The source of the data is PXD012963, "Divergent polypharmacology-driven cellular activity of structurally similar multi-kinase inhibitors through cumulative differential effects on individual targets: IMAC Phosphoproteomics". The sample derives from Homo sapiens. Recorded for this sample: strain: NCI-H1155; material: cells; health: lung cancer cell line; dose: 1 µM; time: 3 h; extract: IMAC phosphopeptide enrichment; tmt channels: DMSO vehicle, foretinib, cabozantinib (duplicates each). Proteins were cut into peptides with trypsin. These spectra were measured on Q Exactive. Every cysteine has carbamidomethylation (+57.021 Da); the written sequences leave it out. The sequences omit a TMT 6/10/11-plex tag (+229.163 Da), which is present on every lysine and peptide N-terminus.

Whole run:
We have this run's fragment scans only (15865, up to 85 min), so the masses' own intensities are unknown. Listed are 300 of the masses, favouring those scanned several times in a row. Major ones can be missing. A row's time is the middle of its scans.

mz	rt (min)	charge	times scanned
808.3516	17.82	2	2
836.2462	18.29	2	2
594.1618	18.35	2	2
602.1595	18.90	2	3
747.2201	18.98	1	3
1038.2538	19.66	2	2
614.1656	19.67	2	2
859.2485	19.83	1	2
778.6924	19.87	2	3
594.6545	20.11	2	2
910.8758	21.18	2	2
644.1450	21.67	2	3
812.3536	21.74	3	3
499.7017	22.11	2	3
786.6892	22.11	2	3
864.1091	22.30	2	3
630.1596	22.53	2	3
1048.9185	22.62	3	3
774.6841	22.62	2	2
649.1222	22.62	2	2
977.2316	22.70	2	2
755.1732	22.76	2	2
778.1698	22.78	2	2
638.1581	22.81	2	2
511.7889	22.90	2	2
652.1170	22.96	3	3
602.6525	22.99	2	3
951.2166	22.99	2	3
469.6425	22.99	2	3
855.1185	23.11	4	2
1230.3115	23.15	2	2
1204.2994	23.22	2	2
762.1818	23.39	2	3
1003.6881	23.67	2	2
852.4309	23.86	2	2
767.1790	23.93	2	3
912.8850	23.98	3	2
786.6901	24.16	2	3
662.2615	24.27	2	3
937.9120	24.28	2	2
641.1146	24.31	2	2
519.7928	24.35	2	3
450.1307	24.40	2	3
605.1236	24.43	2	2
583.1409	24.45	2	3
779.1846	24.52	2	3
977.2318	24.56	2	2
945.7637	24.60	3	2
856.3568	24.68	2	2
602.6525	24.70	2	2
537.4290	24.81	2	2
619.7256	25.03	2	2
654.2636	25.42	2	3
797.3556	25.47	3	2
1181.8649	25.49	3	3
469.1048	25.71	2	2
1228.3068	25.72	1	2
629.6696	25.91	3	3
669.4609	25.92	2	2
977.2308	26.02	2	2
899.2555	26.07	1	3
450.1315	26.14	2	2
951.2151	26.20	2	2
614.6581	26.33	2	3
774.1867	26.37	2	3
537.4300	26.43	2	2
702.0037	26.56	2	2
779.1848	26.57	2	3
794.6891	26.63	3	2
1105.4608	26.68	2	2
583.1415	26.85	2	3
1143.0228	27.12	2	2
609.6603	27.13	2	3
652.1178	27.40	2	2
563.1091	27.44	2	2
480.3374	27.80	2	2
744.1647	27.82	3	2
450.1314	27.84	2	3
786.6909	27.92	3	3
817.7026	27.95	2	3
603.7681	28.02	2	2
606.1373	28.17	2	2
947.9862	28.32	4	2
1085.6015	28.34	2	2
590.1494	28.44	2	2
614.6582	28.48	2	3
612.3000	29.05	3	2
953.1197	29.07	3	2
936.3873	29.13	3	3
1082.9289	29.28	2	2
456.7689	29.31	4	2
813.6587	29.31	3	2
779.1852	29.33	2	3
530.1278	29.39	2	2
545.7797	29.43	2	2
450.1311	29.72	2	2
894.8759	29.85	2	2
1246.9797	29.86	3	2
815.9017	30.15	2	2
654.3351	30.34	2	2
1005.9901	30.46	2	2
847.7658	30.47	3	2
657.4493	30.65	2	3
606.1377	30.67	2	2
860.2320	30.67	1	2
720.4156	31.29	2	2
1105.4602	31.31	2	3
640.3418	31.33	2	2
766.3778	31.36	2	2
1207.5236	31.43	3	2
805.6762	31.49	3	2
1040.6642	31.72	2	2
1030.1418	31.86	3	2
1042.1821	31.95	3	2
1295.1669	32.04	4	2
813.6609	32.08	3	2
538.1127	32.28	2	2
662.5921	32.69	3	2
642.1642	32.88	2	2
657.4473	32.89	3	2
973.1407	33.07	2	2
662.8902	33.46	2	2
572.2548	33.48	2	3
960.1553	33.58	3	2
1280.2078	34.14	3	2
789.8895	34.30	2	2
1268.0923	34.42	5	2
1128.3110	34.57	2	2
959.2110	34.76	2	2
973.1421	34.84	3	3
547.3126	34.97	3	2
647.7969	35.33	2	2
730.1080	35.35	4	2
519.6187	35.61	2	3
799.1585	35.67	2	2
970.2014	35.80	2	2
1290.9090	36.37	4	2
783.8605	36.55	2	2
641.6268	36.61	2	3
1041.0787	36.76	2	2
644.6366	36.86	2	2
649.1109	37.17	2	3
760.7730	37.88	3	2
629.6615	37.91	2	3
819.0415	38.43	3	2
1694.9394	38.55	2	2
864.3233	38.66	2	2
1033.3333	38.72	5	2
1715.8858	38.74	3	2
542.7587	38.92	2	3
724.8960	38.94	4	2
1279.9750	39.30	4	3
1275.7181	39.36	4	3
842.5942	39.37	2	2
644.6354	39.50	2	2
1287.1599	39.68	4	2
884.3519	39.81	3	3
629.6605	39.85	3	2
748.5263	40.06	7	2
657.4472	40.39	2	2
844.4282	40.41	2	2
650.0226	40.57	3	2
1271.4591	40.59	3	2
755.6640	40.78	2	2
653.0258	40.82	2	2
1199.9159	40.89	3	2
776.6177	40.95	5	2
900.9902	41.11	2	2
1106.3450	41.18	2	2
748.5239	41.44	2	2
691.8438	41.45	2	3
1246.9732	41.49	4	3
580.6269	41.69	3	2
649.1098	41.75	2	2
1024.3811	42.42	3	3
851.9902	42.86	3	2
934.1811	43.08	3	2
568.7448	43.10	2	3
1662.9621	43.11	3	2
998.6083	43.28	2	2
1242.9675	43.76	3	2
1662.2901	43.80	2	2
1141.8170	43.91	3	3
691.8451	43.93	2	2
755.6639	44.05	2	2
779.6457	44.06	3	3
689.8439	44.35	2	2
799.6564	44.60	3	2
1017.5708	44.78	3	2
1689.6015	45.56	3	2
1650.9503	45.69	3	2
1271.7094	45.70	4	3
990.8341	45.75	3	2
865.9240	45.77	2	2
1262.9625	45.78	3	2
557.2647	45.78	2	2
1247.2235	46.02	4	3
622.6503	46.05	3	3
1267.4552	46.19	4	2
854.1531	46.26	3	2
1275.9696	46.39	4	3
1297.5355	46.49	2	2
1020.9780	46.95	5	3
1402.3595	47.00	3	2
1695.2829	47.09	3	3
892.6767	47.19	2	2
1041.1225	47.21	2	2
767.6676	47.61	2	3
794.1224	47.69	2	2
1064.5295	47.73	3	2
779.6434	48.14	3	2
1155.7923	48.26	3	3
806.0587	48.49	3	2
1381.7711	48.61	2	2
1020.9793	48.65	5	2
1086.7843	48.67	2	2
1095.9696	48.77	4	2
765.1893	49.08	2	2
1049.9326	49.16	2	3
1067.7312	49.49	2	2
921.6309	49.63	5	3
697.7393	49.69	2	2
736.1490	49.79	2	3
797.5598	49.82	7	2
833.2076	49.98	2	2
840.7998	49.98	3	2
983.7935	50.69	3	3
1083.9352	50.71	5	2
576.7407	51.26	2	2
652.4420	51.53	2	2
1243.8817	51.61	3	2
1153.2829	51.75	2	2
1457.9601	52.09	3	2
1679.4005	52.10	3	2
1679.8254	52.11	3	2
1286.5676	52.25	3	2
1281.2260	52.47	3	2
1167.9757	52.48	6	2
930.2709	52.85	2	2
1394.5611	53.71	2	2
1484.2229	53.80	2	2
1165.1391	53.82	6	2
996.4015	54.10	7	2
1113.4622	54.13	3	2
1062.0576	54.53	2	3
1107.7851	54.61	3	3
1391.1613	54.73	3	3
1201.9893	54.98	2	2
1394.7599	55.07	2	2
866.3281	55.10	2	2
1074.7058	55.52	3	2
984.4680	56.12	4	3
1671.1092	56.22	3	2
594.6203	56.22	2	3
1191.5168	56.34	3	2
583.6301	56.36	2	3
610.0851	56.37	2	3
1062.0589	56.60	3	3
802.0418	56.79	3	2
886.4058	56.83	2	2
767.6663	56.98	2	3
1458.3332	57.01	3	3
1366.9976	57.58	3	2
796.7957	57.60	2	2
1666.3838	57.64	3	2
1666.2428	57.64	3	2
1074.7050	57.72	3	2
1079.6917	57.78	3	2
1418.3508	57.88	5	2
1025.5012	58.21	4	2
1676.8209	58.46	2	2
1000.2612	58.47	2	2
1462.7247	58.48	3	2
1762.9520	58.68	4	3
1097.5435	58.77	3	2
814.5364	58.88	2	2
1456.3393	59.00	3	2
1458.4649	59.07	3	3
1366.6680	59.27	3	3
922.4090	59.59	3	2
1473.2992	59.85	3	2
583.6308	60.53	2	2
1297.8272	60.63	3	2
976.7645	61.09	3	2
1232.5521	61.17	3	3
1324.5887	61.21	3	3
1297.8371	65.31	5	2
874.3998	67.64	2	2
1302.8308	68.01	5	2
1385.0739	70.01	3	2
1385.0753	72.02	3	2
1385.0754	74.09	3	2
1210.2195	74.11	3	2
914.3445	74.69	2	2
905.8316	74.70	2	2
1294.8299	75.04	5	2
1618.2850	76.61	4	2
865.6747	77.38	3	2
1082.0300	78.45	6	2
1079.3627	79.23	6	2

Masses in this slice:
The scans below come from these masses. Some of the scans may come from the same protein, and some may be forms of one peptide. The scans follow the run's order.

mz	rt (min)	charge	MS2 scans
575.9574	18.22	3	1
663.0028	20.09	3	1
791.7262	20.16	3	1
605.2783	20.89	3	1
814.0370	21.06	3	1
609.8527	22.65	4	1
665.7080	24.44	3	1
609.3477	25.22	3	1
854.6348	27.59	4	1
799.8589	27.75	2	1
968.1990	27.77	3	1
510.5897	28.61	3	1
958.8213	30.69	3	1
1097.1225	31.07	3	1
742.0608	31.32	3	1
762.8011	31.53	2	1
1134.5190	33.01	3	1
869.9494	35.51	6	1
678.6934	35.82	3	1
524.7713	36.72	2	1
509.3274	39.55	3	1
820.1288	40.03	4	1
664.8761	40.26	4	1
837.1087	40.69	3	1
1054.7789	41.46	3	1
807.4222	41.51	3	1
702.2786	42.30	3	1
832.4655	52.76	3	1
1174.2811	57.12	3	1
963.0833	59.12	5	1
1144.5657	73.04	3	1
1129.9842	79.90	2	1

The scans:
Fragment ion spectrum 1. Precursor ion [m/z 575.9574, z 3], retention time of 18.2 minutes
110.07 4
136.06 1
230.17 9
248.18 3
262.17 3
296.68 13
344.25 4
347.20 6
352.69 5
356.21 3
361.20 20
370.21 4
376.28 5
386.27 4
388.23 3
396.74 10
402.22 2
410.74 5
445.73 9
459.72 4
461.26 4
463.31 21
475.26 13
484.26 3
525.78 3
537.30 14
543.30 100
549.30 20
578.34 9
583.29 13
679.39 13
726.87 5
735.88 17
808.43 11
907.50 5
What each peak is: prec-H3PO4(3+) = 543.30 | y2 = 463.31 | b4-H3PO4(2+) = 361.20 | y4 = 679.39 | b3-H3PO4(2+) = 296.68 | b8-H3PO4(2+) = 583.29 | b6-H3PO4(2+) = 475.26 | y5 = 808.43 | y3 = 578.34 | tag ion = 230.17 | b5-H3PO4(2+) = 410.74 | y6 = 907.50 | y1 = 376.28 | b1 = 386.27 | Imm-H = 110.07 | b5(2+) = 459.72 | b2(2+) = 262.17 | b7-H3PO4(2+) = 525.78
Sequence: RHS[Phospho]EVETDSK
Confidence: near certain, 99%

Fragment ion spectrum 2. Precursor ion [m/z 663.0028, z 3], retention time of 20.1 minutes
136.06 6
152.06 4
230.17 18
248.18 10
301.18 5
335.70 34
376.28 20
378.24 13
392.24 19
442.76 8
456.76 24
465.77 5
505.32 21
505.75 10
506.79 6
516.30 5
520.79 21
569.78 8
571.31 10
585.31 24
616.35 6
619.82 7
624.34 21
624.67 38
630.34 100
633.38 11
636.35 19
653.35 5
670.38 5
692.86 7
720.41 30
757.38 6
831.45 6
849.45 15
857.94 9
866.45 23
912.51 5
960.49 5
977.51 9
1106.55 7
What each peak is: prec-H3PO4(3+) = 630.34 | b4-H3PO4(2+) = 335.70 | y4 = 720.41 | b6-H3PO4(2+) = 456.76 | b8-H3PO4(2+) = 585.31 | y2 = 505.32 | b7-H3PO4(2+) = 520.79 | y1 = 376.28 | b5-H3PO4(2+) = 392.24 | tag ion = 230.17 | y5 = 849.45 | y3 = 633.38 | b6(2+) = 505.75 | y6 = 977.51 | b7(2+) = 569.78 | b10-H3PO4(2+) = 692.86 | y7 = 1106.55 | y5-H2O = 831.45 | b11-H3PO4(2+) = 757.38 | y3-NH3 = 616.35 | b3(2+) = 301.18 | b6-H3PO4 = 912.51 | y6-NH3 = 960.49 | b4-H3PO4 = 670.38
Sequence: RSQS[Phospho]IEQESQEK
Confidence: very likely, 95%

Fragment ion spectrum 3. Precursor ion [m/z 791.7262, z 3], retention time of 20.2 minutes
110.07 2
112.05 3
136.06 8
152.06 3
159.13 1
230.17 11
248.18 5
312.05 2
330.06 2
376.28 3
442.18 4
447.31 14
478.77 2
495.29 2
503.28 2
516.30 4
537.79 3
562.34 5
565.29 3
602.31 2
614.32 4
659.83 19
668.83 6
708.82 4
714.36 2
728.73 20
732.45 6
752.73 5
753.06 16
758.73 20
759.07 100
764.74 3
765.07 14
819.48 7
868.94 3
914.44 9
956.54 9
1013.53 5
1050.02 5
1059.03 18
What each peak is: prec-H3PO4(3+) iso1 = 759.07 | prec-H3PO4(3+) = 758.73 | b8-H3PO4(2+) = 659.83 | y2 = 447.31 | tag ion = 230.17 | b13-H3PO4(2+) = 914.44 | y7 = 956.54 | y6 = 819.48 | y5 = 732.45 | y3 = 562.34 | b8(2+) = 708.82 | b6-H3PO4(2+) = 537.79 | y1 = 376.28 | y7(2+) = 478.77 | b7-H3PO4(2+) = 602.31 | Imm-H = 110.07 | b5(2+) = 503.28
Sequence: SNKGCS[Phospho]EDHSGLDAK picked at isotope +1
Confidence: likely, 80%
Alternatives: S[Phospho]NKGCSEDHSGLDAK picked at isotope +1, long shot, 20%

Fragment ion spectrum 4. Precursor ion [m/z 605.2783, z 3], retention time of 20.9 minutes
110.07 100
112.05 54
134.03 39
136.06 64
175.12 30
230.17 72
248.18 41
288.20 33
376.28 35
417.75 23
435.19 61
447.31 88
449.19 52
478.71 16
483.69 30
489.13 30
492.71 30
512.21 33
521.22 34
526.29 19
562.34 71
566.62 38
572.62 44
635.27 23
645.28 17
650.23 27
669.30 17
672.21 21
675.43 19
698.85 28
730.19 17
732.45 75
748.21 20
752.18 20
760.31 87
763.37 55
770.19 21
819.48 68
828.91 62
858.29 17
What each peak is: Imm-H = 110.07 | y2 = 447.31 | b5-H3PO4 = 760.31 | y5 = 732.45 | tag ion = 230.17 | y3 = 562.34 | y6 = 819.48 | b6-H3PO4(2+) = 449.19 | prec-H3PO4(3+) = 572.62 | y1 = 376.28 | b8-H3PO4(2+) = 521.22 | b7-H3PO4(2+) = 492.71 | b10-H3PO4(2+) = 635.27 | y4 = 675.43 | b5 = 858.29 | b4-H3PO4 = 645.28
Sequence: GCS[Phospho]EDHSGLDAK
Confidence: near certain, 99%

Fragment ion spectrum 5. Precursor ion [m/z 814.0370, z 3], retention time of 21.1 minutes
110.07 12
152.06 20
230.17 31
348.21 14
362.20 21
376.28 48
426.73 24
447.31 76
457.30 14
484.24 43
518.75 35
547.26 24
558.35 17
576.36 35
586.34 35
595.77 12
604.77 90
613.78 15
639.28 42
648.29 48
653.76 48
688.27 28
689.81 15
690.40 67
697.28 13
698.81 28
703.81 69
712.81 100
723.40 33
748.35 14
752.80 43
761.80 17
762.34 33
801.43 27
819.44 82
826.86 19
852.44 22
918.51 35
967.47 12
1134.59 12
What each peak is: b11-H3PO4(2+) = 712.81 | b9-H3PO4(2+) = 604.77 | y5 = 819.44 | y2 = 447.31 | y4 = 690.40 | b9(2+) = 653.76 | b10-H3PO4(2+) = 648.29 | y1 = 376.28 | b6(2+) = 484.24 | b11-H2O(2+) = 752.80 | y3 = 576.36 | b3 = 586.34 | y6 = 918.51 | b7-H3PO4(2+) = 518.75 | b4 = 723.40 | b12-H3PO4(2+) = 762.34 | tag ion = 230.17 | b10-H2O(2+) = 688.27 | y5-H2O = 801.43 | b8-H3PO4(2+) = 547.26 | b5(2+) = 426.73 | b5 = 852.44 | b4(2+) = 362.20 | b13-H3PO4(2+) = 826.86 | b11(2+) = 761.80 | a3 = 558.35 | b2 = 457.30 | b10(2+) = 697.28 | Imm-H = 110.07 | b6 = 967.47 | y8 = 1134.59
Sequence: VQEHEDS[Phospho]GDSEVENEAK
Confidence: near certain, 99%

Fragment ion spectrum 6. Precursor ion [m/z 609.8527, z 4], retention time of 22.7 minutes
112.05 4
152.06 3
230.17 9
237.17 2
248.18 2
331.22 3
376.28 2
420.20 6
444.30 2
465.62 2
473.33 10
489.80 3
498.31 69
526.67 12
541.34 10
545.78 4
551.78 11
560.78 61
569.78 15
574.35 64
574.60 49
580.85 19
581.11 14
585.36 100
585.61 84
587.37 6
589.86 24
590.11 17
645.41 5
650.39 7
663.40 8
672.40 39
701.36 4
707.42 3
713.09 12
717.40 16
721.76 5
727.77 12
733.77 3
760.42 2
What each peak is: prec-H3PO4(4+) = 585.36 | prec-H3PO4(4+) iso1 = 585.61 | y7(2+) = 498.31 | b9-H3PO4(2+) = 672.40 | b5 = 717.40 | y2 = 473.33 | tag ion = 230.17 | b7(2+) = 587.37 | y4 = 645.41 | y7-NH3(2+) = 489.80 | b1 = 331.22 | y2(2+) = 237.17 | y1 = 376.28 | b2 = 444.30
Sequence: TLTGDVKTS[Phospho]PPRTAPK
Confidence: very likely, 90%
Alternatives: TLTGDVKT[Phospho]SPPRTAPK, long shot, 5%

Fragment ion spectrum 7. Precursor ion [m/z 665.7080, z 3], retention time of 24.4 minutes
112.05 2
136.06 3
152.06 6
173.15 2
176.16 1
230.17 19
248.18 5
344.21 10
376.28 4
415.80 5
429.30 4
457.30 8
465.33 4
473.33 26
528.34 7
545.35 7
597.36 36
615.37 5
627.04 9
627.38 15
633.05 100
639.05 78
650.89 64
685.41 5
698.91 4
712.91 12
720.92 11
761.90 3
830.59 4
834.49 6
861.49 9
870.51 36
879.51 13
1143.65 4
What each peak is: prec-H3PO4(3+) = 633.05 | y7(2+) = 650.89 | b4-H3PO4 = 597.36 | y2 = 473.33 | tag ion = 230.17 | b9-H3PO4(2+) = 712.91 | y9-H3PO4(2+) = 720.92 | b1 = 344.21 | b2 = 457.30 | b3 = 528.34 | y5(2+) = 545.35 | y8-H3PO4(2+) = 685.41 | y3(2+) = 415.80 | y3 = 830.59 | y4(2+) = 465.33 | y1 = 376.28 | a2 = 429.30 | b9(2+) = 761.90
Sequence: NLAS[Phospho]PNCVKPK
Confidence: near certain, 99%

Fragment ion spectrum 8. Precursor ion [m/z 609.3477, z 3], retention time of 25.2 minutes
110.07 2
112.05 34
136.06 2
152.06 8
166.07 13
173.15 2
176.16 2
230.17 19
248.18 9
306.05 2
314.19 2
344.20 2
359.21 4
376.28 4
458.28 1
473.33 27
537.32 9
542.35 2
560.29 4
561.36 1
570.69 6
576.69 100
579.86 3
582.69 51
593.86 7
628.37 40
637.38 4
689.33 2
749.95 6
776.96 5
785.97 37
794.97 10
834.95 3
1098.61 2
What each peak is: prec-H3PO4(3+) = 576.69 | b7-H3PO4(2+) = 628.37 | y2 = 473.33 | tag ion = 230.17 | b5(2+) = 537.32 | b6(2+) = 593.86 | b1 = 359.21 | y1 = 376.28 | y3-H3PO4 = 542.35 | b2 = 458.28
Sequence: EVEKELS[Phospho]PK
Confidence: near certain, 99%

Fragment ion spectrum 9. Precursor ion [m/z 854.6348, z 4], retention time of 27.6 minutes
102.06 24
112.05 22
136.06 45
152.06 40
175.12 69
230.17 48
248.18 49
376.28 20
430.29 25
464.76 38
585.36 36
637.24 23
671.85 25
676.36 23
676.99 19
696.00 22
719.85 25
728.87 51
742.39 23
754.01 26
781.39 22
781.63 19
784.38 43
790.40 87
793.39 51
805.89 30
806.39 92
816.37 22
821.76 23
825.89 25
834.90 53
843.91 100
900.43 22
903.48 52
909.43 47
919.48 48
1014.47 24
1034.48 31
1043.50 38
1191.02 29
What each peak is: y14(2+) = 843.91 | b6 = 806.39 | y1 = 175.12 | y14-H2O(2+) = 834.90 | y13(2+) = 793.39 | y12(2+) = 728.87 | tag ion = 230.17 | b7 = 919.48 | y15(2+) = 909.43 | y13-H2O(2+) = 784.38 | y18(2+) = 1043.50 | y7(2+) = 464.76 | y18-H2O(2+) = 1034.48 | b2 = 430.29 | y11(2+) = 671.85 | y12-H2O(2+) = 719.85 | Imm-E = 102.06 | b6-CH4SO = 742.39 | y15-H2O(2+) = 900.43 | y18(3+) = 696.00 | y17(3+) = 676.99
Sequence: TVM[Oxidation]DGGLES[Phospho]DGPNMTENGLEDESRPQRR
Confidence: toss-up, 45%
Alternatives: TVMDGGLES[Phospho]DGPNM[Oxidation]TENGLEDESRPQRR, long shot, 35%

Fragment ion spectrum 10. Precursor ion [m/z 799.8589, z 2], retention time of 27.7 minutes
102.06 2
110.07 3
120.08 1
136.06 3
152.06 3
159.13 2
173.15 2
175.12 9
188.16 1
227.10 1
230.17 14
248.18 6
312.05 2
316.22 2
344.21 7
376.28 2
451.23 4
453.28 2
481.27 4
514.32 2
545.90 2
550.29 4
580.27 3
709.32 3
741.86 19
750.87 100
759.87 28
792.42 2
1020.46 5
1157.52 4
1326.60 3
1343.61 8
What each peak is: prec-H3PO4(2+) = 750.87 | tag ion = 230.17 | y1 = 175.12 | b1 = 344.21 | y8-H3PO4 = 1020.46 | b3-H3PO4 = 550.29 | y9-H3PO4 = 1157.52 | y3 = 451.23 | b2 = 481.27 | y5 = 709.32 | y4 = 580.27 | Imm-H = 110.07 | b5-H3PO4 = 792.42 | a2 = 453.28 | a1 = 316.22 | Imm-E = 102.06 | Imm-F = 120.08
Sequence: NHS[Phospho]LEEEFER
Confidence: near certain, 99%

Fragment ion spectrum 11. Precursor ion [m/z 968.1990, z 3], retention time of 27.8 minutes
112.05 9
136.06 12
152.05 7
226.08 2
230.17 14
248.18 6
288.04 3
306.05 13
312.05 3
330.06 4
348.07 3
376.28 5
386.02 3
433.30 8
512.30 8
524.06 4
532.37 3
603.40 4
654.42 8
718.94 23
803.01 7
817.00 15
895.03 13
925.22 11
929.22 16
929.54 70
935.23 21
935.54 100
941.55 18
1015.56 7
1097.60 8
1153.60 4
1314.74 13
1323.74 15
What each peak is: b6(2+) = 718.94 | b8(2+) = 817.00 | b10-H3PO4(2+) = 895.03 | y2 = 433.30 | b5(2+) = 654.42 | y8 = 1015.56 | y1 = 376.28 | y4 = 603.40 | y3 = 532.37
Sequence: KFSKEEPVSS[Phospho]GPEEAVGK picked at isotope +1
Confidence: likely, 70%
Alternatives: KFSKEEPVS[Phospho]SGPEEAVGK picked at isotope +1, long shot, 15%

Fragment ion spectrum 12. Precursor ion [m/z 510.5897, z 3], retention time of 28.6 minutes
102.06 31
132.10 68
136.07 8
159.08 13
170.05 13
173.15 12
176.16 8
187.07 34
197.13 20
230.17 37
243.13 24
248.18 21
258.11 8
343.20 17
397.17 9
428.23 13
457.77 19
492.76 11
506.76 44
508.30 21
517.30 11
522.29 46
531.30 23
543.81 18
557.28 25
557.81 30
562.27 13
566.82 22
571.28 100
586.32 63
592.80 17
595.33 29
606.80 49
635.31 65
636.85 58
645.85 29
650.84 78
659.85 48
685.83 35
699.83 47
What each peak is: b5(2+) = 571.28 | b8-H3PO4(2+) = 650.84 | y1 = 132.10 | b7(2+) = 635.31 | b7-H3PO4(2+) = 586.32 | b6(2+) = 606.80 | b8(2+) = 699.83 | b5-H3PO4(2+) = 522.29 | b4(2+) = 506.76 | tag ion = 230.17 | internal GE = 187.07 | Imm-E = 102.06 | b6-H3PO4(2+) = 557.81 | y2-H2O = 243.13 | b4-H3PO4(2+) = 457.77 | internal GE-CO = 159.08 | b2-H3PO4 = 428.23 | b5-H2O(2+) = 562.27 | b1 = 397.17 | internal EAG = 258.11
Sequence: S[Phospho]EEKEAGEI
Confidence: near certain, 99%

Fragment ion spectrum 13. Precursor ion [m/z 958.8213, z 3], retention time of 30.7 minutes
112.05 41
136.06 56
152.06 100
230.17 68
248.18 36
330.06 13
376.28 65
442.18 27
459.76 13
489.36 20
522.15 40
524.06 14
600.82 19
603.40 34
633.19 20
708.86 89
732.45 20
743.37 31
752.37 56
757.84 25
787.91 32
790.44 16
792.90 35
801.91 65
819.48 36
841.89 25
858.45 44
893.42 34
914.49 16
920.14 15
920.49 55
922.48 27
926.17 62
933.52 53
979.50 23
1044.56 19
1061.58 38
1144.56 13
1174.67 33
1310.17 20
What each peak is: b11-H3PO4(2+) = 708.86 | tag ion = 230.17 | b13-H3PO4(2+) = 801.91 | y1 = 376.28 | prec-H3PO4(3+) = 926.17 | b12-H3PO4(2+) = 752.37 | y6 = 933.52 | b14-H3PO4(2+) = 858.45 | y7 = 1061.58 | y5 = 819.48 | y3 = 603.40 | y8 = 1174.67 | b15-H3PO4(2+) = 922.48 | b11(2+) = 757.84 | b13-H2O(2+) = 841.89 | b16-H3PO4(2+) = 979.50 | y2 = 489.36 | y4 = 732.45 | b9-H3PO4(2+) = 600.82 | y7-NH3 = 1044.56 | b5-H3PO4 = 790.44 | b19-H3PO4(2+) = 1144.56 | b6-H3PO4(2+) = 459.76
Sequence: YRTAS[Phospho]QGPQTDSVIQNSENIK
Confidence: likely, 75%
Alternatives: YRT[Phospho]ASQGPQTDSVIQNSENIK, long shot, 20%

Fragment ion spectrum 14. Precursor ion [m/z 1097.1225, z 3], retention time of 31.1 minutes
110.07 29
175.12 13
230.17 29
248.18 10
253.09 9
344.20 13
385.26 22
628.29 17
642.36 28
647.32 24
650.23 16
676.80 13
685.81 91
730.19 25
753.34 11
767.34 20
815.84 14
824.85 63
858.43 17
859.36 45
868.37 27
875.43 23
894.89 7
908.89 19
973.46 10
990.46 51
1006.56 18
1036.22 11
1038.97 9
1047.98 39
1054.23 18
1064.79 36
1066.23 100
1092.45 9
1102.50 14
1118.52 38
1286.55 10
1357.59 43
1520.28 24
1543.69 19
What each peak is: b10(2+) = 685.81 | b12(2+) = 824.85 | b7 = 990.46 | b13-H2O(2+) = 859.36 | y12-H3PO4 = 1357.59 | b8 = 1118.52 | Imm-H = 110.07 | tag ion = 230.17 | y5 = 642.36 | b13(2+) = 868.37 | b4 = 647.32 | b6 = 875.43 | y3 = 385.26 | b11(2+) = 767.34 | b14-H2O(2+) = 908.89 | y14-H3PO4 = 1543.69 | b9(2+) = 628.29 | y7 = 858.43 | y9 = 1102.50 | b12-H2O(2+) = 815.84 | b10-H2O(2+) = 676.80 | y1 = 175.12 | y8 = 973.46 | y11-H3PO4 = 1286.55 | internal HD = 253.09
Sequence: SQSDLDDQHDYDSVAS[Phospho]DEDTDQEPLR
Confidence: near certain, 98%

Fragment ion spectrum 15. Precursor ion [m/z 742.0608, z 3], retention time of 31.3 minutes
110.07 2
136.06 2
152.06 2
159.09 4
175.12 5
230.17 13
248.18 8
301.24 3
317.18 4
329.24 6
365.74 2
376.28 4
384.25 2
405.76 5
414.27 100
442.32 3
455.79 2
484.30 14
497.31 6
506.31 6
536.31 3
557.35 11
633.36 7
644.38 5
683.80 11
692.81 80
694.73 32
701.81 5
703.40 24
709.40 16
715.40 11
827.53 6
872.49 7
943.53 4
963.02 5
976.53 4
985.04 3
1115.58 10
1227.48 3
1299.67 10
What each peak is: y5(2+) = 414.27 | prec-H3PO4(3+) = 709.40 | tag ion = 230.17 | b3 = 557.35 | b11-H3PO4 = 1299.67 | b9 = 1115.58 | b6 = 872.49 | y5 = 827.53 | b1 = 329.24 | y7-H3PO4(2+) = 506.31 | y1 = 175.12 | y5-NH3(2+) = 405.76 | b4 = 644.38 | b7 = 943.53 | a1 = 301.24 | b2 = 442.32 | y6-H3PO4(2+) = 455.79 | y4(2+) = 365.74
Sequence: VLDSVEAGDTT[Phospho]PPTKR
Confidence: near certain, 98%

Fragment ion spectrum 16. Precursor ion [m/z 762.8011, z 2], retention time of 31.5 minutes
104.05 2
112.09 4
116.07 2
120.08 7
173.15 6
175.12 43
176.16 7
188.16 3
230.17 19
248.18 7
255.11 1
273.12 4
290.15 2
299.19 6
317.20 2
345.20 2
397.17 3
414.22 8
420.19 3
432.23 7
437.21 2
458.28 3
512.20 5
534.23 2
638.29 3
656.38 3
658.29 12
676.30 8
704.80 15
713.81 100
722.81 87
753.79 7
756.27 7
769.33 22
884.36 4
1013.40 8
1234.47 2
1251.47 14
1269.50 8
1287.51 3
What each peak is: prec-H3PO4(2+) = 713.81 | y1 = 175.12 | y6 = 769.33 | tag ion = 230.17 | b4-H3PO4 = 658.29 | b2-H3PO4 = 414.22 | y8 = 1013.40 | Imm-F = 120.08 | prec-H2O(2+) = 753.79 | b4 = 756.27 | b2 = 512.20 | y7 = 884.36 | Imm-R-NH3 = 112.09 | y2-NH3 = 273.12 | b1 = 397.17 | y5 = 638.29 | y3-NH3 = 420.19 | y2 = 290.15 | y3 = 437.21 | y4-NH3 = 534.23 | Imm-M = 104.05
Sequence: S[Phospho]DEDMSNFDR
Confidence: near certain, 99%

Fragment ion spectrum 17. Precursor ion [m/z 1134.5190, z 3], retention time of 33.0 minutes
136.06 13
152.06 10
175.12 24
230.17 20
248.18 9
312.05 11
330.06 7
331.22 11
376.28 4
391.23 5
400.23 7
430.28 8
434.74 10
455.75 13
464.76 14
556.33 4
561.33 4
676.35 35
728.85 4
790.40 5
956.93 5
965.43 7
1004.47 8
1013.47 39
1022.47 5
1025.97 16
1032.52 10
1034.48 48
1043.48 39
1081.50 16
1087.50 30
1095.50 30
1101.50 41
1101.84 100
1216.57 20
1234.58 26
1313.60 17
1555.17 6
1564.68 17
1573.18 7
What each peak is: y18-H3PO4(2+) = 1034.48 | b4 = 676.35 | b10 = 1234.58 | y1 = 175.12 | tag ion = 230.17 | b10-H2O = 1216.57 | y24-H3PO4(2+) = 1313.60 | y7(2+) = 464.76 | y7-H2O(2+) = 455.75 | b1 = 331.22 | b8 = 1032.52 | b2 = 430.28 | y6(2+) = 400.23 | b6 = 790.40 | y6-H2O(2+) = 391.23 | b3 = 561.33 | y4 = 556.33
Sequence: TVMDGGLESDGPNMT[Phospho]ENGLEDESRPQRR picked at isotope +2
Confidence: toss-up, 45%
Alternatives: TVMDGGLESDGPNMTENGLEDES[Phospho]RPQRR picked at isotope +2, toss-up, 40%; TVMDGGLES[Phospho]DGPNMTENGLEDESRPQRR picked at isotope +2, long shot, 5%

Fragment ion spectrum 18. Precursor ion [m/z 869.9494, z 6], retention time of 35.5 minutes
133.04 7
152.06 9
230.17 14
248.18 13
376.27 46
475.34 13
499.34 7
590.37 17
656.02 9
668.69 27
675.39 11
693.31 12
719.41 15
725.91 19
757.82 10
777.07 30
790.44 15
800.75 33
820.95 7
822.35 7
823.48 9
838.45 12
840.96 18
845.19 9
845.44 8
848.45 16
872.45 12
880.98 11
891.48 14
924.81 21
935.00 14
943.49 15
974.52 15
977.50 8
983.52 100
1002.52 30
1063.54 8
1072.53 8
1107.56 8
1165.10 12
What each peak is: y14(2+) = 983.52 | y1 = 376.27 | b16(3+) = 800.75 | b12(2+) = 1002.52 | b15(3+) = 777.07 | b12(3+) = 668.69 | b20(3+) = 924.81 | y9(2+) = 725.91 | y11(2+) = 840.96 | y14-H2O(2+) = 974.52 | y10(2+) = 790.44 | y12(2+) = 891.48 | tag ion = 230.17 | y13(2+) = 935.00 | b17(3+) = 838.45 | b15(2+) = 1165.10 | b10(2+) = 880.98 | y8(2+) = 675.39 | y14(3+) = 656.02 | b9(2+) = 823.48 | y15(2+) = 1063.54 | Imm-C(cam) = 133.04
Sequence: SEDSKKPADDQDPIDALSGDLDSCPSTTETSQNTAKDK picked at isotope +2
Confidence: very likely, 90%

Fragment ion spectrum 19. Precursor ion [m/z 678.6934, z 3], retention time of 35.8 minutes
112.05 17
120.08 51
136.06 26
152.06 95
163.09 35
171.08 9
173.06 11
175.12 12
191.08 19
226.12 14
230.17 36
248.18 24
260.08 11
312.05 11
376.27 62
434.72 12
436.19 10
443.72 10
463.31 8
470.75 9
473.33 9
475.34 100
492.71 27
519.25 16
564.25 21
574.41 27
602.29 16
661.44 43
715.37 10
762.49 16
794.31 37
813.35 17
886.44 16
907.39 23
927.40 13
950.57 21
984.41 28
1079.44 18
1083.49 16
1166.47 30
What each peak is: y2 = 475.34 | y1 = 376.27 | y4 = 661.44 | tag ion = 230.17 | b7 = 984.41 | y3 = 574.41 | y7 = 950.57 | b5 = 813.35 | b8 = 1083.49 | y5 = 762.49 | b4-H3PO4 = 602.29 | b7-H3PO4 = 886.44 | b6 = 927.40 | b5-H3PO4 = 715.37
Sequence: SSS[Phospho]ELNGVSTTSVVK picked at isotope +1
Confidence: toss-up, 55%
Alternatives: SS[Phospho]SELNGVSTTSVVK picked at isotope +1, long shot, 30%; S[Phospho]SSELNGVSTTSVVK picked at isotope +1, long shot, 15%

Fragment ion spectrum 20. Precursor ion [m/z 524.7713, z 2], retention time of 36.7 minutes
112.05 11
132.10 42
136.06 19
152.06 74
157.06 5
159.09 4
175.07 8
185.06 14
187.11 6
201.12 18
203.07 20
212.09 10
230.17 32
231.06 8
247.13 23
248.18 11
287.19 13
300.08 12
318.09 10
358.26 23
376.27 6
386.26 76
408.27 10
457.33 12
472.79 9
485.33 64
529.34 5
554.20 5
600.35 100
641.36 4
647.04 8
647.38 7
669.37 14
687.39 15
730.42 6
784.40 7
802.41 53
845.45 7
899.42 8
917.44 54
What each peak is: b4 = 600.35 | b2 = 386.26 | b3 = 485.33 | b7 = 917.44 | b6 = 802.41 | y1 = 132.10 | tag ion = 230.17 | y2 = 247.13 | a2 = 358.26 | internal DS = 203.07 | b5 = 687.39 | internal DS-H2O = 185.06 | b5-H2O = 669.37 | b1 = 287.19 | a3 = 457.33 | internal DSD-H2O = 300.08 | internal DSD = 318.09 | internal DS-CO = 175.07 | b7-H2O = 899.42 | internal DD = 231.06 | b6-H2O = 784.40
Sequence: GVVDSDDL
Confidence: near certain, 99%

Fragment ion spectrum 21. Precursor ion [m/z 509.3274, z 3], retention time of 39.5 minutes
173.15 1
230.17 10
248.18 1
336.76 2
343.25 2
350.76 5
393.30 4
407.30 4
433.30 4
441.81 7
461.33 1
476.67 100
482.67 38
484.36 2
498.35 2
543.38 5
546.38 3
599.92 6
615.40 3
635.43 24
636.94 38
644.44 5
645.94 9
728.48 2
What each peak is: prec-H3PO4(3+) = 476.67 | tag ion = 230.17 | b4-H3PO4(2+) = 441.81 | b2(2+) = 350.76 | y6-H3PO4(2+) = 543.38 | y2 = 433.30 | b3(2+) = 407.30 | y3 = 546.38 | y4-H3PO4 = 615.40 | y5-H3PO4 = 728.48 | b5-H3PO4(2+) = 498.35 | b1 = 343.25
Sequence: LKIS[Phospho]LGK
Confidence: very likely, 95%

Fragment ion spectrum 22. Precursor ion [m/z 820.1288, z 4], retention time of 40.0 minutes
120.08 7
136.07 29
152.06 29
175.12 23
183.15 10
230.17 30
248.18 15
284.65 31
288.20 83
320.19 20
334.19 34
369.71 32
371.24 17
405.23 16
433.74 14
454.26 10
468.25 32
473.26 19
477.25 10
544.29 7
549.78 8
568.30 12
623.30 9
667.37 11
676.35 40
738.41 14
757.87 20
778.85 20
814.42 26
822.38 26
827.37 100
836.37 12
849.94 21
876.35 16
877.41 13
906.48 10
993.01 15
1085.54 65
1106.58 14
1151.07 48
What each peak is: y15-H3PO4(2+) = 827.37 | b4(2+) = 334.19 | b5(2+) = 369.71 | b8-H2O(2+) = 468.25 | b3(2+) = 284.65 | tag ion = 230.17 | y1 = 175.12 | y14-H3PO4(2+) = 778.85 | b6(2+) = 405.23 | b7(2+) = 433.74 | b5 = 738.41 | y7 = 877.41 | b3 = 568.30 | b4 = 667.37 | b2 = 454.26 | b8(2+) = 477.25 | b10(2+) = 623.30 | b9-H2O(2+) = 549.78 | Imm-F = 120.08
Sequence: SHNVAAGSYEAPLPPGS[Phospho]FHGDFAYGTYR
Confidence: very likely, 85%

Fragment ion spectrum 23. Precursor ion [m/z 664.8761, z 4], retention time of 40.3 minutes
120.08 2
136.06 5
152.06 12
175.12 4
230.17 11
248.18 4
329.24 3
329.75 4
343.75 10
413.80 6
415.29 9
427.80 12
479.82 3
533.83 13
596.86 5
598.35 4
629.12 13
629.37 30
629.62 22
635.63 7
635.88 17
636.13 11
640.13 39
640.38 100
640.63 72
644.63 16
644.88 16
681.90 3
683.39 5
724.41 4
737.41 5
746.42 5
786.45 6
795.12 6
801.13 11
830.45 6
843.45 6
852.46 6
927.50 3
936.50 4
What each peak is: y9(2+) = 640.38 | prec-H3PO4(4+) = 640.13 | b6(2+) = 533.83 | b4(2+) = 427.80 | tag ion = 230.17 | b2(2+) = 343.75 | y5(2+) = 415.29 | y13-H3PO4(2+) = 852.46 | y8(2+) = 596.86 | y11-H3PO4(2+) = 746.42 | b9-H3PO4(2+) = 683.39 | y1 = 175.12 | b7(2+) = 598.35 | y15-H3PO4(2+) = 936.50 | b1 = 329.24 | y10-H3PO4(2+) = 681.90 | Imm-F = 120.08
Sequence: VKPAPDET[Phospho]SFSEALLKR picked at isotope +1
Confidence: toss-up, 50%
Alternatives: VKPAPDETS[Phospho]FSEALLKR picked at isotope +1, toss-up, 45%

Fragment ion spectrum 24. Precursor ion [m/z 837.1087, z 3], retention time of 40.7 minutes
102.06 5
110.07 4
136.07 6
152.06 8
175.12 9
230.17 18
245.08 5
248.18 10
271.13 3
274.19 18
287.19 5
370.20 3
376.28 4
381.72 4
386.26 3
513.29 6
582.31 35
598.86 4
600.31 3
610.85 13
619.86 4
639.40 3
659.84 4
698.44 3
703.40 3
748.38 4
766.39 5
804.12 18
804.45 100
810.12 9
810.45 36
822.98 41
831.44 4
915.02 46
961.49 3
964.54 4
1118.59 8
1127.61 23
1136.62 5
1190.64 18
What each peak is: prec-H3PO4(3+) iso1 = 804.45 | y14(2+) = 915.02 | y12(2+) = 822.98 | b4-H3PO4 = 582.31 | prec-H3PO4(3+) = 804.12 | tag ion = 230.17 | y2 = 274.19 | y10 = 1190.64 | b8-H3PO4(2+) = 610.85 | y1 = 175.12 | b3 = 513.29 | Imm-E = 102.06 | b1 = 287.19 | b6-H3PO4 = 766.39 | y8 = 964.54 | b8(2+) = 659.84 | internal PSPK = 639.40
Sequence: GPES[Phospho]PSPKPEYSVIVEVR picked at isotope +1
Confidence: likely, 70%
Alternatives: GPESPS[Phospho]PKPEYSVIVEVR picked at isotope +1, long shot, 15%

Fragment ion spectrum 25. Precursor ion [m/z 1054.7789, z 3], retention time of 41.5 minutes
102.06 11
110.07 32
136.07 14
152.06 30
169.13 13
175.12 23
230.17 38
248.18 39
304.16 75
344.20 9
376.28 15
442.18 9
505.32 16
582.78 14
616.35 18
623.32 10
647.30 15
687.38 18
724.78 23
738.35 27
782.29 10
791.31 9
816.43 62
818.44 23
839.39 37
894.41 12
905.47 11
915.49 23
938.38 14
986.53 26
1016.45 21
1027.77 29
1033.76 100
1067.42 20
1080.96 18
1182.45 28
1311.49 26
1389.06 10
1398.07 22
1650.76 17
What each peak is: y2 = 304.16 | tag ion = 230.17 | Imm-H = 110.07 | y9 = 1182.45 | b4 = 738.35 | y10 = 1311.49 | y11(2+) = 724.78 | y1 = 175.12 | y8 = 1067.42 | b12-CH4SO = 1650.76 | y7 = 938.38 | Imm-E = 102.06 | y12(2+) = 782.29 | b3 = 623.32 | y6 = 791.31
Sequence: TYEDM[Oxidation]TLEELEDHEDEFNEEDER
Confidence: near certain, 98%

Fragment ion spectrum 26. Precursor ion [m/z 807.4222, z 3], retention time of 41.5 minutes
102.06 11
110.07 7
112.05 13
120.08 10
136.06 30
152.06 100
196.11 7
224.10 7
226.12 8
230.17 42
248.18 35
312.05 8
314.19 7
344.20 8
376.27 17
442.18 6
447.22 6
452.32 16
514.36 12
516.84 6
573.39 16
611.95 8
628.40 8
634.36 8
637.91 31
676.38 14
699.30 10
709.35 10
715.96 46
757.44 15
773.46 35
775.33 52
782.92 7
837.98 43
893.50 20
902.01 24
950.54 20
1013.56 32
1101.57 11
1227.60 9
What each peak is: none made
Sequence: unknown

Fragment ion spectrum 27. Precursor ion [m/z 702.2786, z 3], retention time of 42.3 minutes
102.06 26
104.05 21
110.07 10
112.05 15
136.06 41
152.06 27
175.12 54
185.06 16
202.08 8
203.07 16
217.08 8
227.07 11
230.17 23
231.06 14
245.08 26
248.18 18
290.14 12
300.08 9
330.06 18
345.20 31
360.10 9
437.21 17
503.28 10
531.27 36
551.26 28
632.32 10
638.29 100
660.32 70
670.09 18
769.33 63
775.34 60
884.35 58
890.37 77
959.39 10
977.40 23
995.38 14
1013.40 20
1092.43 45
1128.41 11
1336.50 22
Compared with scan 16, the neutral mass is about 580.23 Da heavier. Shared peaks include that scan's y1, y2, y3, y5, y6, y7 and y8. Shifted by that mass: scan 16's b1 to 977.40 (b6 here), b2 to 1092.43 (b7 here), b4 to 1336.50 (b9 here).
What each peak is: y5 = 638.29 | b5 = 890.37 | b3 = 660.32 | y6 = 769.33 | b4 = 775.34 | y7 = 884.35 | y1 = 175.12 | b7 = 1092.43 | b2 = 531.27 | b1 = 345.20 | y4 = 551.26 | Imm-E = 102.06 | internal ED = 245.08 | b6 = 977.40 | tag ion = 230.17 | b9 = 1336.50 | Imm-M = 104.05 | y8 = 1013.40 | y3 = 437.21 | internal DS = 203.07 | internal DS-H2O = 185.06 | internal DD = 231.06 | y8-H2O = 995.38 | y2 = 290.14 | y9 = 1128.41 | internal ED-H2O = 227.07 | b6-H2O = 959.39 | a3 = 632.32 | a2 = 503.28 | internal EDD = 360.10 | internal ED-CO = 217.08 | internal SN = 202.08
Sequence: DWEDDSDEDMSNFDR
Confidence: near certain, 99%

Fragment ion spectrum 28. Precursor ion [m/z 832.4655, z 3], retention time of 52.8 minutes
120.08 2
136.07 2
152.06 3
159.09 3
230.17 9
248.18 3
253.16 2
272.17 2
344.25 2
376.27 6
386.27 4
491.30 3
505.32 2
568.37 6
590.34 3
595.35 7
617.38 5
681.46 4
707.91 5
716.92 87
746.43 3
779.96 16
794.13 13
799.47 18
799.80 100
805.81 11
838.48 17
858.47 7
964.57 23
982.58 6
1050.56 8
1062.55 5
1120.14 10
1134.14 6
What each peak is: prec-H3PO4(3+) iso1 = 799.80 | y10(2+) = 716.92 | b7-H3PO4 = 964.57 | prec-H3PO4(3+) = 799.47 | y5 = 838.48 | b12-H3PO4(2+) = 779.96 | tag ion = 230.17 | y7 = 1050.56 | y13(2+) = 858.47 | y1 = 376.27 | b3-H3PO4 = 568.37 | b7 = 1062.55 | y10-H2O(2+) = 707.91 | b9-H3PO4(2+) = 617.38 | b4-H3PO4 = 681.46 | b1 = 386.27 | y2 = 505.32 | y2(2+) = 253.16
Sequence: RLS[Phospho]LPADIRIPDGYLEK picked at isotope +1
Confidence: near certain, 99%

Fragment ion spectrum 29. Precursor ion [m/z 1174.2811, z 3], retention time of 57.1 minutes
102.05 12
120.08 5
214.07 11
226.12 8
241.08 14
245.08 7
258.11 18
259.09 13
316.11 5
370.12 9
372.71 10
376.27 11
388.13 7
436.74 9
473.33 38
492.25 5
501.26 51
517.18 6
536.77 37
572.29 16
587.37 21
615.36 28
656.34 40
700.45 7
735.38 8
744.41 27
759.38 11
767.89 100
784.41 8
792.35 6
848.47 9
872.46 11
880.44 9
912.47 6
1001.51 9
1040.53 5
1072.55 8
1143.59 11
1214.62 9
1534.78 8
What each peak is: b6(2+) = 501.26 | y2 = 473.33 | b7(2+) = 536.77 | b8(2+) = 572.29 | Imm-E = 102.05 | b4 = 759.38 | y1 = 376.27 | b8 = 1143.59 | b6 = 1001.51 | b7 = 1072.55 | internal GAP = 226.12 | b6-H2O(2+) = 492.25 | Imm-F = 120.08
Sequence: EDERELAAEMAAAFLNENLPESIFGAPK
Confidence: toss-up, 60%

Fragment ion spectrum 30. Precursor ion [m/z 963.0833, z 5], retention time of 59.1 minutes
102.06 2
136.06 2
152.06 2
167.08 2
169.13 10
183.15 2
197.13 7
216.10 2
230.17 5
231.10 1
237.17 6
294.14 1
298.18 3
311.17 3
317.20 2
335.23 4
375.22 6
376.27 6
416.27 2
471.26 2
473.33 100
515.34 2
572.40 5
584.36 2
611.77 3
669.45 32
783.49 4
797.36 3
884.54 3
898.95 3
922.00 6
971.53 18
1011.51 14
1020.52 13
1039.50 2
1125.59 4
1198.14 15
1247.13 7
What each peak is: y2 = 473.33 | y4 = 669.45 | b15-H3PO4(2+) = 971.53 | b15-H2O(2+) = 1011.51 | b15(2+) = 1020.52 | internal VP-CO = 169.13 | b20-H3PO4(2+) = 1247.13 | internal VP = 197.13 | b14-H3PO4(2+) = 922.00 | y1 = 376.27 | y2(2+) = 237.17 | y3 = 572.40 | tag ion = 230.17 | y5 = 783.49 | b17(2+) = 1125.59 | y4(2+) = 335.23 | b12(2+) = 898.95 | b5 = 797.36 | y6 = 884.54 | internal NPV = 311.17 | internal PLS = 298.18 | Imm-E = 102.06 | b3 = 515.34 | b4-H3PO4 = 584.36 | internal TN = 216.10 | b2 = 416.27 | b1 = 317.20 | internal ET = 231.10
Sequence: SVVS[Phospho]DLEADDVKGSVPLSSS[Phospho]PPATHFPDETEITNPVPK picked at isotope +2
Confidence: toss-up, 55%
Alternatives: SVVS[Phospho]DLEADDVKGSVPLS[Phospho]SSPPATHFPDETEITNPVPK picked at isotope +2, long shot, 15%; SVVS[Phospho]DLEADDVKGSVPLSS[Phospho]SPPATHFPDETEITNPVPK picked at isotope +2, long shot, 15%

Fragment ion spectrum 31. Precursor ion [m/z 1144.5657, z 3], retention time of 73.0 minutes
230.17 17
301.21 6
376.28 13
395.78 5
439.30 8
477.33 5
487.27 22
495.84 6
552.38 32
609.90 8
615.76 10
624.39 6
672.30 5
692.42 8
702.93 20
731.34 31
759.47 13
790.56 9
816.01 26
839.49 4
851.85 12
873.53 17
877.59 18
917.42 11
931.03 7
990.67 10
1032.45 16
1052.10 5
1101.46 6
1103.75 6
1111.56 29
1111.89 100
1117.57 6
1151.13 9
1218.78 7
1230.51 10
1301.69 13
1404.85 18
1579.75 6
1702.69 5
What each peak is: y6(2+) = 552.38 | b5 = 731.34 | y11(2+) = 816.01 | b3 = 487.27 | y9(2+) = 702.93 | y4 = 877.59 | y9 = 1404.85 | y12(2+) = 873.53 | tag ion = 230.17 | b7 = 1032.45 | y10(2+) = 759.47 | y1 = 376.28 | y19-H3PO4(2+) = 1301.69 | b6 = 917.42 | b9-H3PO4 = 1230.51 | y5 = 990.67 | y17-H3PO4(2+) = 1151.13 | y3 = 790.56 | y7(2+) = 609.90 | y4(2+) = 439.30 | y13(2+) = 931.03 | y7 = 1218.78 | y6 = 1103.75 | b8-H3PO4 = 1101.46 | y5(2+) = 495.84 | b1 = 301.21 | y15(2+) = 1052.10 | b13-H3PO4 = 1702.69 | y3(2+) = 395.78
Sequence: AADEDWDS[Phospho]ELEDDLLGEDLLSGKK picked at isotope +1
Confidence: near certain, 99%

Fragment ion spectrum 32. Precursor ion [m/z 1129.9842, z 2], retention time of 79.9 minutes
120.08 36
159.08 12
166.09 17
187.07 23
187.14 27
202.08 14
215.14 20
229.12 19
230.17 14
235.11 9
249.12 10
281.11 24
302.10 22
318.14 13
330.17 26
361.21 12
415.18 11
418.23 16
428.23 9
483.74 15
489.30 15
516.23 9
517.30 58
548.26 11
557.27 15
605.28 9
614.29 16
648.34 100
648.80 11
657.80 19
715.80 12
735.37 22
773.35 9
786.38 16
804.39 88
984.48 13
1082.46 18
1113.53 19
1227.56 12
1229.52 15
What each peak is: b4 = 648.34 | b6-H3PO4 = 804.39 | b3 = 517.30 | Imm-F = 120.08 | internal TL-CO = 187.14 | internal TLD = 330.17 | y2 = 281.11 | internal DA = 187.07 | b5 = 735.37 | internal DAD = 302.10 | internal TL = 215.14 | internal LD = 229.12 | b8-H2O = 1082.46 | y1 = 166.09 | b2 = 418.23 | b9 = 1229.52 | a3 = 489.30 | tag ion = 230.17 | internal NS = 202.08 | b1 = 361.21 | internal DA-CO = 159.08 | internal LDAD = 415.18 | internal FT = 249.12 | internal SF = 235.11
Sequence: MGVMSS[Phospho]PTENSFTLDADF picked at isotope +1
Confidence: near certain, 98%

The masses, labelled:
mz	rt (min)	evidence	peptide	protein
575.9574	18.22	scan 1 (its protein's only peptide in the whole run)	RHS[Phospho]EVETDSK	LYAR (rests on one peptide)
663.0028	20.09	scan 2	RSQS[Phospho]IEQESQEK	PRPF38B
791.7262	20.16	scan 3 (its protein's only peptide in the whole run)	SNKGCS[Phospho]EDHSGLDAK picked at isotope +1 (site uncertain)	PRRC2B (rests on one peptide)
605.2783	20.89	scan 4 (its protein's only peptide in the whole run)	GCS[Phospho]EDHSGLDAK	PRRC2B (rests on one peptide)
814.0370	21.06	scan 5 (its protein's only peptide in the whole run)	VQEHEDS[Phospho]GDSEVENEAK	UTP18 (rests on one peptide)
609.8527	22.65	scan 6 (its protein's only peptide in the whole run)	TLTGDVKTS[Phospho]PPRTAPK (site uncertain)	AKTIP (rests on one peptide)
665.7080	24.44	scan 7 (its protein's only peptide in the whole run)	NLAS[Phospho]PNCVKPK	PJA1 (rests on one peptide)
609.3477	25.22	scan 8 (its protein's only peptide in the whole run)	EVEKELS[Phospho]PK	CLVS2 (rests on one peptide)
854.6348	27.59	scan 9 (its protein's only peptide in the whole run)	TVM[Oxidation]DGGLES[Phospho]DGPNMTENGLEDESRPQRR (site uncertain)	FXR2 (rests on one peptide)
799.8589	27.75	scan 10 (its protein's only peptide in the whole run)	NHS[Phospho]LEEEFER	PEX5L (rests on one peptide)
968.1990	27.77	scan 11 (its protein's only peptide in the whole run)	KFSKEEPVSS[Phospho]GPEEAVGK picked at isotope +1 (site uncertain)	NOP56 (rests on one peptide)
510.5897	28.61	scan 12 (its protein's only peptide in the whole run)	S[Phospho]EEKEAGEI	LUC7L (rests on one peptide)
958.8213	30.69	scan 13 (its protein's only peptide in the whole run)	YRTAS[Phospho]QGPQTDSVIQNSENIK (site uncertain)	ARHGEF12 (rests on one peptide)
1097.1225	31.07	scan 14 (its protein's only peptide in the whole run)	SQSDLDDQHDYDSVAS[Phospho]DEDTDQEPLR	GIT1 (rests on one peptide)
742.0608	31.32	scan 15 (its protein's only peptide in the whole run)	VLDSVEAGDTT[Phospho]PPTKR	PHACTR4 (rests on one peptide)
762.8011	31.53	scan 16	S[Phospho]DEDMSNFDR	PTGES3
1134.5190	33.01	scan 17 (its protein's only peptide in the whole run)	TVMDGGLESDGPNMT[Phospho]ENGLEDESRPQRR picked at isotope +2 (site uncertain)	FXR2 (rests on one peptide)
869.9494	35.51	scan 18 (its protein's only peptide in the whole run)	SEDSKKPADDQDPIDALSGDLDSCPSTTETSQNTAKDK picked at isotope +2	CAST (rests on one peptide)
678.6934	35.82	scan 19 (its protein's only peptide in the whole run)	SSS[Phospho]ELNGVSTTSVVK picked at isotope +1 (site uncertain)	SH3GL3 (rests on one peptide)
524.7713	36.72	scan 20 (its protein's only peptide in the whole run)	GVVDSDDL	HSP90B1 (rests on one peptide)
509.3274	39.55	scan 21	LKIS[Phospho]LGK	MKI67 (or a close relative)
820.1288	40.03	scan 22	SHNVAAGSYEAPLPPGS[Phospho]FHGDFAYGTYR	SEC16A
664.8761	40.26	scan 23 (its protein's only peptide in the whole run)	VKPAPDET[Phospho]SFSEALLKR picked at isotope +1 (site uncertain)	ILF2 (rests on one peptide)
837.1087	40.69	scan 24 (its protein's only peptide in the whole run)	GPES[Phospho]PSPKPEYSVIVEVR picked at isotope +1 (site uncertain)	MYT1 (rests on one peptide)
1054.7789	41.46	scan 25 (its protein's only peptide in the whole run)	TYEDM[Oxidation]TLEELEDHEDEFNEEDER	PDCL3 (rests on one peptide)
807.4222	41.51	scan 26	not assigned	-
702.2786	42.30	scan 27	DWEDDSDEDMSNFDR	PTGES3
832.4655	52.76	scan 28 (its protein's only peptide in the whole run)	RLS[Phospho]LPADIRIPDGYLEK picked at isotope +1	CDK17 (rests on one peptide)
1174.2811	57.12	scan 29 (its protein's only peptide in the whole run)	EDERELAAEMAAAFLNENLPESIFGAPK (uncertain)	SF3B3, if the peptide is right (rests on one peptide)
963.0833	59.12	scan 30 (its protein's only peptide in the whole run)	SVVS[Phospho]DLEADDVKGSVPLSSS[Phospho]PPATHFPDETEITNPVPK picked at isotope +2 (site uncertain)	TOP2A (rests on one peptide)
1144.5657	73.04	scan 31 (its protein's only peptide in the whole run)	AADEDWDS[Phospho]ELEDDLLGEDLLSGKK picked at isotope +1	RBM33 (rests on one peptide)
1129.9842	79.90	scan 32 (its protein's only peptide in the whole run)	MGVMSS[Phospho]PTENSFTLDADF picked at isotope +1	RRM2 (rests on one peptide)

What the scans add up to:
- Scans 3 and 4: 2 peptides of Protein PRRC2B (PRRC2B, Q5JSZ5). These scans cover residues 1180-1194 of its 2229 residues.
- Scans 16 and 27: 2 peptides of Prostaglandin E synthase 3 (PTGES3, Q15185). These scans cover residues 108-122 of its 160 residues.